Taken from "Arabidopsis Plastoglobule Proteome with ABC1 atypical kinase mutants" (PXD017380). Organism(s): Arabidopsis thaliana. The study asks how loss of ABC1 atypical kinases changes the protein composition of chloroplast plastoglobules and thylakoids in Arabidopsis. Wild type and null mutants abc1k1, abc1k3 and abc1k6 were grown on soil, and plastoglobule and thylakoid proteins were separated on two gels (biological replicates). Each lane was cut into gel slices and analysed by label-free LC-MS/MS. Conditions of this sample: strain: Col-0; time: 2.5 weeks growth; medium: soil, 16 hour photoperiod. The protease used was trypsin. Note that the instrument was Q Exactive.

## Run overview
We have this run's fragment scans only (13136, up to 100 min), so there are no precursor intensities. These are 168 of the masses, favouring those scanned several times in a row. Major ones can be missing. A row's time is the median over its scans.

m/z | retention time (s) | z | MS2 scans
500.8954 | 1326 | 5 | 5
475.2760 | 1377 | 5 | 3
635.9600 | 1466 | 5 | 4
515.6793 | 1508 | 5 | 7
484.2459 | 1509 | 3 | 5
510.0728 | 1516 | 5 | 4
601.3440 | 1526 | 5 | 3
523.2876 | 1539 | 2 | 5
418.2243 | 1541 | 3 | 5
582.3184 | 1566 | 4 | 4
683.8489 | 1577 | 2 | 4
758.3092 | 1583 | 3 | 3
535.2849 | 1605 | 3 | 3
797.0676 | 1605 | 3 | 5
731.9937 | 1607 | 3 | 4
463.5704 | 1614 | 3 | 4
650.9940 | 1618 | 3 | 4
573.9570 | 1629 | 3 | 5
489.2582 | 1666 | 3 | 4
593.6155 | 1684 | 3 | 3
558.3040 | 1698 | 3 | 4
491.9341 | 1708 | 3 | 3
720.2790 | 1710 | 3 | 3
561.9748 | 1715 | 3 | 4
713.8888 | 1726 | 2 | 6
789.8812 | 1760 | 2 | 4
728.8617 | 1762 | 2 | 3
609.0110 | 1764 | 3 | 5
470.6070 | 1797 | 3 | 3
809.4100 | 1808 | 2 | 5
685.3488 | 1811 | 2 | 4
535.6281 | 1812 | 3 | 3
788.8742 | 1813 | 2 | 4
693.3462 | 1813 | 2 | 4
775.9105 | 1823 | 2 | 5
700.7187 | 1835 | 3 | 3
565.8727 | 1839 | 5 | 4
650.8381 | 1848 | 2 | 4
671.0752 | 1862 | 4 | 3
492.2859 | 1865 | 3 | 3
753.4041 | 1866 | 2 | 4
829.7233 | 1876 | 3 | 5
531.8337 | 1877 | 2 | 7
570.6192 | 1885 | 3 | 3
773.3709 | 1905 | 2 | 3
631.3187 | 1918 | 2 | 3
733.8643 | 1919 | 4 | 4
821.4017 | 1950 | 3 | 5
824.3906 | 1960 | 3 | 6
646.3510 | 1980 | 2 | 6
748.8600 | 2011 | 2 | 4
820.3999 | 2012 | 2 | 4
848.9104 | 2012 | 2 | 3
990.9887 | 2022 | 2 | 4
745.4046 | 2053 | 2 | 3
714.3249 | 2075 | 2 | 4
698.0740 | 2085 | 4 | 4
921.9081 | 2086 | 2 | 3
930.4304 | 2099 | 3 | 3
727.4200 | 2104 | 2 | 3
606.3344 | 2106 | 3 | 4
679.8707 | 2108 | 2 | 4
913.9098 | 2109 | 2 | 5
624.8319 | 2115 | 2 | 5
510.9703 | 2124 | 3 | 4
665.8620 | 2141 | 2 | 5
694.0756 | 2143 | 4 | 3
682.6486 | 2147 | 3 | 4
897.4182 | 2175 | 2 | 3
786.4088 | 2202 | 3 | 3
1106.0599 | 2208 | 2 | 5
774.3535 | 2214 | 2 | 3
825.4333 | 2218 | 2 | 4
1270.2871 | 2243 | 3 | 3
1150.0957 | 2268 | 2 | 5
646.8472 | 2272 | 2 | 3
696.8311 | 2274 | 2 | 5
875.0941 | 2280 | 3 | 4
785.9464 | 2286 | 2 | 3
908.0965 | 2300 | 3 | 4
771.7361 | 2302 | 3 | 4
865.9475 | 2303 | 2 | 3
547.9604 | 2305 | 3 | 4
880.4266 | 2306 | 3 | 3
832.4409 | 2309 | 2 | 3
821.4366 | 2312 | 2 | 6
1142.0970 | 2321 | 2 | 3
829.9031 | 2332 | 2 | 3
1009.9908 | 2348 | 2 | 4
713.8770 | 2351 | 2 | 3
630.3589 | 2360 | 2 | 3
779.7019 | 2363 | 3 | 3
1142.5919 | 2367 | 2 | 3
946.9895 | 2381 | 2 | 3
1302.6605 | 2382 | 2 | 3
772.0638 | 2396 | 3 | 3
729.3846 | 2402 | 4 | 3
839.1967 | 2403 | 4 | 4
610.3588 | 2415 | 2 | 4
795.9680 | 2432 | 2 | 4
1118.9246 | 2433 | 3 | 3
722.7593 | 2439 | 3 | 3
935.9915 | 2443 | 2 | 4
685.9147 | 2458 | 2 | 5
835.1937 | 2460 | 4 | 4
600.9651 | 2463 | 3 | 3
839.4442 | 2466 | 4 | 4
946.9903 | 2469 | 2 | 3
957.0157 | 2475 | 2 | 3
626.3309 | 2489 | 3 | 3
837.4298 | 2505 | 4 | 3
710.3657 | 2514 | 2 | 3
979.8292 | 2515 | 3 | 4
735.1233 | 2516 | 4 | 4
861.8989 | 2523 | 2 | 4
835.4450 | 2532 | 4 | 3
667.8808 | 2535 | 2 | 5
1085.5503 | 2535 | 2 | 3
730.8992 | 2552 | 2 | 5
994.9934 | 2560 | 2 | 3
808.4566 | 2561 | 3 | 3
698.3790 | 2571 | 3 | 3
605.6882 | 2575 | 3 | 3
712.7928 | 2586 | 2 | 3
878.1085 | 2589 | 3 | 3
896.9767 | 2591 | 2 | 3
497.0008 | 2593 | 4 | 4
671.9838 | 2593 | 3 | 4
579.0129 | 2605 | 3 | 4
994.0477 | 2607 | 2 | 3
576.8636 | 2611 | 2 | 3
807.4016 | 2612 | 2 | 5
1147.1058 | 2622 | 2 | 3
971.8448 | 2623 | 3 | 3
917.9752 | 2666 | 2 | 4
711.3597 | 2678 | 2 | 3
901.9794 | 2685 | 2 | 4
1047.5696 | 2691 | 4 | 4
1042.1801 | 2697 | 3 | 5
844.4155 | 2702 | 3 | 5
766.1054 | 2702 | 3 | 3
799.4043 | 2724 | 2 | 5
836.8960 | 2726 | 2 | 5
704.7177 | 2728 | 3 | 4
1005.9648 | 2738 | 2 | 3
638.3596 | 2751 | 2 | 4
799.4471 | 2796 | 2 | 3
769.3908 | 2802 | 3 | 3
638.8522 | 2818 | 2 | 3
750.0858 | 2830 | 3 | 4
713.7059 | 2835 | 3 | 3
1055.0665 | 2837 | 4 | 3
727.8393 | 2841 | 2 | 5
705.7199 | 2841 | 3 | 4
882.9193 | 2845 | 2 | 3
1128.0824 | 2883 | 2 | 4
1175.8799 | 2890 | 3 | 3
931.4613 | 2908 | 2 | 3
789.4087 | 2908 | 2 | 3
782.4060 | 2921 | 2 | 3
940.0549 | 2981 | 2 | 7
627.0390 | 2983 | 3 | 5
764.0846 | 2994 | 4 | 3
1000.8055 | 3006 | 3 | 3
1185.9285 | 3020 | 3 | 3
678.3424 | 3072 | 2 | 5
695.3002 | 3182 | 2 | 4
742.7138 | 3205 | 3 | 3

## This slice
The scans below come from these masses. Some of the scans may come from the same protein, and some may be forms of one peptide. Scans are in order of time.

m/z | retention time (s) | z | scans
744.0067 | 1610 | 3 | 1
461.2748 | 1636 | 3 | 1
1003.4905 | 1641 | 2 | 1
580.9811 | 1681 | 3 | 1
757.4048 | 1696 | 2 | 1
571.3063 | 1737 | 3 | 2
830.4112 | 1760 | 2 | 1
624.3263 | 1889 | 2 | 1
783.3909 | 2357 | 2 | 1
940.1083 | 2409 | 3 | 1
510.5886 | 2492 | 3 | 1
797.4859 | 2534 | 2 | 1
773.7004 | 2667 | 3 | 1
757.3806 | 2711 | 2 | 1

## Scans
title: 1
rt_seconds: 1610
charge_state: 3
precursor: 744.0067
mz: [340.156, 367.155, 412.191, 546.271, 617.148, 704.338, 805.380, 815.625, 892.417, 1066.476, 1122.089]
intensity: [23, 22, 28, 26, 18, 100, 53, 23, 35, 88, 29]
Assignment: [-17.0265]-QSVNPNQSGPTASSSTGTGEGQR
ID confidence: 0.90
Labelled peaks: 412.191 -> b4, 546.271 -> y5, 704.338 -> y7, 805.380 -> y8, 892.417 -> y9, 1066.476 -> y11

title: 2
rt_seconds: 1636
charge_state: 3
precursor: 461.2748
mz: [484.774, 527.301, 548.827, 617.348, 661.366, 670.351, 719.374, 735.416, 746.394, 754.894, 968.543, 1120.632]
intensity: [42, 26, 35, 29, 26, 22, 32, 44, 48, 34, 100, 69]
Assignment: VSVKPPLNVATEK
ID confidence: 0.60
Labelled peaks: 484.774 -> y9(2+), 548.827 -> y10(2+), 968.543 -> y9

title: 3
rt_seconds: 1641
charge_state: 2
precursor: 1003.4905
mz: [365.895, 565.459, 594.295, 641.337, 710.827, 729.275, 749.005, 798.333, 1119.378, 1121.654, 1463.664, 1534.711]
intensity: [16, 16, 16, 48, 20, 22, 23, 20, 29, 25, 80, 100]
Assignment: VSTAIATDTTTDTSPPSQGR
ID confidence: 0.60
Labelled peaks: 641.337 -> y6, 1463.664 -> y14, 1534.711 -> y15

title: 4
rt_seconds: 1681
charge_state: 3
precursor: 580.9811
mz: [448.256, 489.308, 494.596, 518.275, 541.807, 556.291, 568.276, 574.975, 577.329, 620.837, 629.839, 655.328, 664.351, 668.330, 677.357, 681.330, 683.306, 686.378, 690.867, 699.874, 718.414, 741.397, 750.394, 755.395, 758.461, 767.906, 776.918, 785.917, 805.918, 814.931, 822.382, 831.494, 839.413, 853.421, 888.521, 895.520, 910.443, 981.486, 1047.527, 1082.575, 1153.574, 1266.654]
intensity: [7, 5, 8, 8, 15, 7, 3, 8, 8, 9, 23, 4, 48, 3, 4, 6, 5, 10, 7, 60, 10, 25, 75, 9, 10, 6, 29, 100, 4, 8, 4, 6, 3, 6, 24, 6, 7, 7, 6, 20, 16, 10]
Assignment: GIATASSAH[+57.0215]GLGTAALSAK
ID confidence: 0.90
Labelled peaks: 489.308 -> y5, 541.807 -> y11(2+), 574.975 -> precursor-H2O(3+), 577.329 -> y12(2+), 620.837 -> y13(2+), 664.351 -> y14(2+), 690.867 -> y15-H2O(2+), 699.874 -> y15(2+), 718.414 -> y8, 741.397 -> y16-H2O(2+), 750.394 -> y16(2+), 776.918 -> y17-H2O(2+), 785.917 -> y17(2+), 831.494 -> y9, 853.421 -> b9, 888.521 -> y10, 910.443 -> b10, 1082.575 -> y11

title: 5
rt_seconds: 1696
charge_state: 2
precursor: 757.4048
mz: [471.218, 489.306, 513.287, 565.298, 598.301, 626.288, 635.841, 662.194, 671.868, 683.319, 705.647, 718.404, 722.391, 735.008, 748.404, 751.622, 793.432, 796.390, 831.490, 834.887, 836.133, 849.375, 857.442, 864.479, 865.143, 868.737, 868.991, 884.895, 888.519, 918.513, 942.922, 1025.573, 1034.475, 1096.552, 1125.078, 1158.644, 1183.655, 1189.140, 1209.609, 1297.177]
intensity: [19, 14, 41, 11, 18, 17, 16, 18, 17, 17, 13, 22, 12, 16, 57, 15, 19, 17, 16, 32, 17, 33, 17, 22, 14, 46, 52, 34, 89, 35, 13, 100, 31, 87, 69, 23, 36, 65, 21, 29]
Against scan 4, the neutral mass is about 227.13 Da lighter. Recurring here: scan 4's y5, y8, y9 and y10. Moved by the same mass: that scan's b9 to 626.288 (b7 here), b10 to 683.319 (b8 here).
Assignment: ATASSAHGLGTAALSAK
ID confidence: 0.99
Labelled peaks: 471.218 -> b6-H2O, 489.306 -> y5, 513.287 -> y11(2+), 626.288 -> b7, 635.841 -> y14(2+), 683.319 -> b8, 718.404 -> y8, 748.404 -> precursor-H2O(2+), 796.390 -> b9, 831.490 -> y9, 888.519 -> y10, 1025.573 -> y11, 1096.552 -> b13, 1183.655 -> y13, 1209.609 -> b14

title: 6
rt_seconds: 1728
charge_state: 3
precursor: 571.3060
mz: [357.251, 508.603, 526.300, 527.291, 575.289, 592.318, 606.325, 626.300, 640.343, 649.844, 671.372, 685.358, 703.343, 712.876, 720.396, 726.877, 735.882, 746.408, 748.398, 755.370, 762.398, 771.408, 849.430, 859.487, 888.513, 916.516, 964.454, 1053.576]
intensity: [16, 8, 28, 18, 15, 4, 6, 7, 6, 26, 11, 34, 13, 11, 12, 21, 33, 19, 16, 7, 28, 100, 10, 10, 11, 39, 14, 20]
Relative to scan 4, this peptide measures about 29.03 Da lighter. Shifted by that mass, divided by the ion's charge: that scan's y10 to 859.487 (y9 here), y11(2+) to 527.291, y13(2+) to 606.325, y14(2+) to 649.844, y15(2+) to 685.358.
Assignment: GIATASSAHGLGTAALS[+27.9949]AK
ID confidence: 0.55
Close rivals: GIATASSAHGLGT[+27.9949]AALSAK (0.30)
Labelled peaks (best match): 527.291 -> y11(2+), 606.325 -> y13(2+), 649.844 -> y14(2+), 671.372 -> y7-H2O, 685.358 -> y15(2+), 726.877 -> y16-H2O(2+), 735.882 -> y16(2+), 746.408 -> y8, 762.398 -> y17-H2O(2+), 771.408 -> y17(2+), 859.487 -> y9, 916.516 -> y10, 1053.576 -> y11

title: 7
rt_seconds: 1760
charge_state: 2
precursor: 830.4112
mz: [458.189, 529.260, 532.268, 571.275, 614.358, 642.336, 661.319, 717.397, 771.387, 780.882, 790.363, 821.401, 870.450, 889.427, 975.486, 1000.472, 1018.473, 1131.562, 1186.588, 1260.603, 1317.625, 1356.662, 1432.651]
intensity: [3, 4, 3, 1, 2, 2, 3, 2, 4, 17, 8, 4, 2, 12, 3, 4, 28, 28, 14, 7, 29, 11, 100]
Assignment: VKDGEIEVEEIDER
ID confidence: 0.99
Labelled peaks: 529.260 -> b5, 532.268 -> y4, 614.358 -> a6, 642.336 -> b6, 661.319 -> y5, 771.387 -> b7, 780.882 -> y13(2+), 790.363 -> y6, 821.401 -> precursor-H2O(2+), 870.450 -> b8, 889.427 -> y7, 1000.472 -> y8-H2O, 1018.473 -> y8, 1131.562 -> y9, 1260.603 -> y10, 1317.625 -> y11, 1356.662 -> b12, 1432.651 -> y12

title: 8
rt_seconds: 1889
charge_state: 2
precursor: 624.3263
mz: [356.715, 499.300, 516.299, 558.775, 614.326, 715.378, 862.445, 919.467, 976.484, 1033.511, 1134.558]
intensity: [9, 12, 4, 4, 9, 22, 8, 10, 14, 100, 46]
Assignment: ITGGGFTDNIPR
ID confidence: 0.99
Labelled peaks: 499.300 -> y4, 558.775 -> y11-H2O(2+), 614.326 -> y5, 715.378 -> y6, 862.445 -> y7, 919.467 -> y8, 976.484 -> b10, 1033.511 -> y10, 1134.558 -> y11

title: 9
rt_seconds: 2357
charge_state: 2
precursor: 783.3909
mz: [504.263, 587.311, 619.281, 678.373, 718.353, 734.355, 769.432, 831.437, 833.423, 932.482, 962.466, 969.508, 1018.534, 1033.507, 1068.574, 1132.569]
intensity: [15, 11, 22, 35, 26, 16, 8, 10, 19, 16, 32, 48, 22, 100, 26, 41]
Assignment: ANTFVAEVM[+15.9949]SLDPR
ID confidence: 0.90
Labelled peaks: 587.311 -> y5, 734.355 -> y6, 833.423 -> y7, 962.466 -> y8, 969.508 -> y9-CH4SO, 1033.507 -> y9, 1068.574 -> y10-CH4SO, 1132.569 -> y10

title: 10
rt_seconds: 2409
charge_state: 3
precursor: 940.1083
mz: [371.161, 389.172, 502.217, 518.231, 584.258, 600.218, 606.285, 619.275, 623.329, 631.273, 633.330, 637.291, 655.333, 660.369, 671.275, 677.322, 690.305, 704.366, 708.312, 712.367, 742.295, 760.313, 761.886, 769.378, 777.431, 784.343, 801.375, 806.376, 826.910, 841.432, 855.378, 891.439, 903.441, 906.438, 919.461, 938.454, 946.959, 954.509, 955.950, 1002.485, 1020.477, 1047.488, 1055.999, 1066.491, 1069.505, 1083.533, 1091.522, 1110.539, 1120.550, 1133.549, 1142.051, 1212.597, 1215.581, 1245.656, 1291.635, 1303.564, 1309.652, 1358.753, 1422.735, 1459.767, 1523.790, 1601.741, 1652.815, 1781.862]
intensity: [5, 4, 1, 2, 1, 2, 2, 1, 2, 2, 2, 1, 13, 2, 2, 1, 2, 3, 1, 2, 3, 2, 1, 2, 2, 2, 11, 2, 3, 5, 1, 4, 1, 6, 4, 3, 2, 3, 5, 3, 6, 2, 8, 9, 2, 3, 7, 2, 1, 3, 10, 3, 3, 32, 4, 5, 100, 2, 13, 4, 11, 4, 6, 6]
Assignment: SDVSFTAAEEEETLPEELHAELM[+15.9949]PK
ID confidence: 0.99
Labelled peaks: 371.161 -> b4-H2O, 389.172 -> b4, 518.231 -> b5-H2O, 619.275 -> b6-H2O, 623.329 -> y11-CH4SO(2+), 633.330 -> y5, 637.291 -> b6, 655.333 -> y11(2+), 690.305 -> b7-H2O, 704.366 -> y6, 708.312 -> b7, 777.431 -> y7-CH4SO, 826.910 -> y14(2+), 841.432 -> y7, 891.439 -> y15(2+), 946.959 -> y16-H2O(2+), 954.509 -> y8, 955.950 -> y16(2+), 1020.477 -> y17(2+), 1047.488 -> y18-NH3(2+), 1055.999 -> y18(2+), 1083.533 -> y9, 1091.522 -> y19(2+), 1142.051 -> y20(2+), 1212.597 -> y10, 1215.581 -> y21(2+), 1245.656 -> y11-CH4SO, 1291.635 -> y11-H2O, 1309.652 -> y11, 1422.735 -> y12, 1523.790 -> y13, 1652.815 -> y14, 1781.862 -> y15

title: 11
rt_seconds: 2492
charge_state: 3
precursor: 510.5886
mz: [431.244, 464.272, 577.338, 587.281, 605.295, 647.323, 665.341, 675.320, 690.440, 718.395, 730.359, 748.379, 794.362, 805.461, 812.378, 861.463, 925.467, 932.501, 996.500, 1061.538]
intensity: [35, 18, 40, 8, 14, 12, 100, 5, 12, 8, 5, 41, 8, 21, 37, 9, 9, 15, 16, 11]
Assignment: SGFIEALM[+15.9949]SFQQR
ID confidence: 0.90
Labelled peaks: 431.244 -> y3, 587.281 -> b6-H2O, 605.295 -> b6, 647.323 -> y5-H2O, 665.341 -> y5, 748.379 -> y6-CH4SO, 794.362 -> y6-H2O, 812.378 -> y6, 861.463 -> y7-CH4SO, 925.467 -> y7, 932.501 -> y8-CH4SO, 996.500 -> y8, 1061.538 -> y9-CH4SO

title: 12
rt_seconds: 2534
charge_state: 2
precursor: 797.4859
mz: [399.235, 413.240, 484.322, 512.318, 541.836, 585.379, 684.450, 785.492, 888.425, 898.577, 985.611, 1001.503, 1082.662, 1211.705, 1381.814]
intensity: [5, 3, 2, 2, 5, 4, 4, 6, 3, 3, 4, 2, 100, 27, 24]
Assignment: LVGLEPSLTVSILPR
ID confidence: 0.99
Labelled peaks: 512.318 -> b5, 541.836 -> y10(2+), 585.379 -> y5, 684.450 -> y6, 785.492 -> y7, 898.577 -> y8, 985.611 -> y9, 1082.662 -> y10, 1211.705 -> y11, 1381.814 -> y13

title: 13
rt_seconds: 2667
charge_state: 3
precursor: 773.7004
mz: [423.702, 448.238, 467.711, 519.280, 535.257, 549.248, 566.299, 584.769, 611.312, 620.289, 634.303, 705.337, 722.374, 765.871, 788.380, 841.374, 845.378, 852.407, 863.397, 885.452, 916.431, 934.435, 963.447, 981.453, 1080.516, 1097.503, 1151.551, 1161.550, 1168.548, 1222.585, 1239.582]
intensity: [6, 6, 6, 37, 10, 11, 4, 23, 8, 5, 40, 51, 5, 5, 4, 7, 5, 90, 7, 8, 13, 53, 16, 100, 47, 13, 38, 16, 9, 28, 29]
Assignment: AGAGSATLSM[+15.9949]AYAAVEFADAC[+57.0215]LR
ID confidence: 0.99
Labelled peaks: 448.238 -> y3, 519.280 -> y4, 611.312 -> b8-H2O, 634.303 -> y5, 705.337 -> y6, 845.378 -> b10-H2O, 852.407 -> y7, 863.397 -> b10, 916.431 -> b11-H2O, 934.435 -> b11, 963.447 -> y8-H2O, 981.453 -> y8, 1080.516 -> y9, 1097.503 -> b12, 1151.551 -> y10, 1168.548 -> b13, 1222.585 -> y11, 1239.582 -> b14

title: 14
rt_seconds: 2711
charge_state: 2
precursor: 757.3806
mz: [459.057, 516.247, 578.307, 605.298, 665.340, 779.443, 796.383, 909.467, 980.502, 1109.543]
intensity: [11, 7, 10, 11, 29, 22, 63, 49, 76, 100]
Compared with scan 11, this peptide measures about 16.00 Da lighter. The peaks in common include scan 11's b6 and y5. Shifted by that mass: that scan's y6 to 796.383, y7 to 909.467, y8 to 980.502.
Assignment: SGFIEALMSFQQR
ID confidence: 0.99
Labelled peaks: 516.247 -> b5-H2O, 578.307 -> y4, 605.298 -> b6, 665.340 -> y5, 796.383 -> y6, 909.467 -> y7, 980.502 -> y8, 1109.543 -> y9

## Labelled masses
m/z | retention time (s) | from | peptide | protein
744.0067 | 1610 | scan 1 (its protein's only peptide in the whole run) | [-17.0265]-QSVNPNQSGPTASSSTGTGEGQR | Ubiquinone biosynthesis protein (Q9LMB3) (rests on one peptide)
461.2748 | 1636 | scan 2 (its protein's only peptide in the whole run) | VSVKPPLNVATEK (uncertain) | OSB3, if the peptide is right (rests on one peptide)
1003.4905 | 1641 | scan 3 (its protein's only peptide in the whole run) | VSTAIATDTTTDTSPPSQGR (uncertain) | BG2, if the peptide is right (rests on one peptide)
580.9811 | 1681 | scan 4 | GIATASSAH[+57.0215]GLGTAALSAK | PLGG1
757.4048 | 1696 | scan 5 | ATASSAHGLGTAALSAK | PLGG1
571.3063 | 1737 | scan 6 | GIATASSAHGLGTAALS[+27.9949]AK (site uncertain) | PLGG1
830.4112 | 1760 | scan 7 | VKDGEIEVEEIDER | At5g58770
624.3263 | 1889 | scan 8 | ITGGGFTDNIPR | PUR5
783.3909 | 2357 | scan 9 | ANTFVAEVM[+15.9949]SLDPR | PMDH1
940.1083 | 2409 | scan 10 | SDVSFTAAEEEETLPEELHAELM[+15.9949]PK | At5g58770
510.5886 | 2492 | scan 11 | SGFIEALM[+15.9949]SFQQR | At5g58770
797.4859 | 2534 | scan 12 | LVGLEPSLTVSILPR | PLGG1
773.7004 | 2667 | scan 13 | AGAGSATLSM[+15.9949]AYAAVEFADAC[+57.0215]LR | PMDH1
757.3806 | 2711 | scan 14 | SGFIEALMSFQQR | At5g58770

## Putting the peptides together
- Scans 4, 5, 6 and 12: 3 peptides of Plastidal glycolate/glycerate translocator 1, chloroplastic (PLGG1, Q9FVQ4). These scans cover residues 390-404 and 457-475 of its 512 residues.
- Scans 7, 10, 11 and 14: 3 peptides of Dehydrodolichyl diphosphate synthase 2 (At5g58770, Q56Y11). These scans cover residues 55-79, 222-235 and 289-301 of its 310 residues.
- Scans 9 and 13: 2 peptides of Malate dehydrogenase 1, peroxisomal (PMDH1, O82399). These scans cover residues 195-208 and 260-282 of its 354 residues.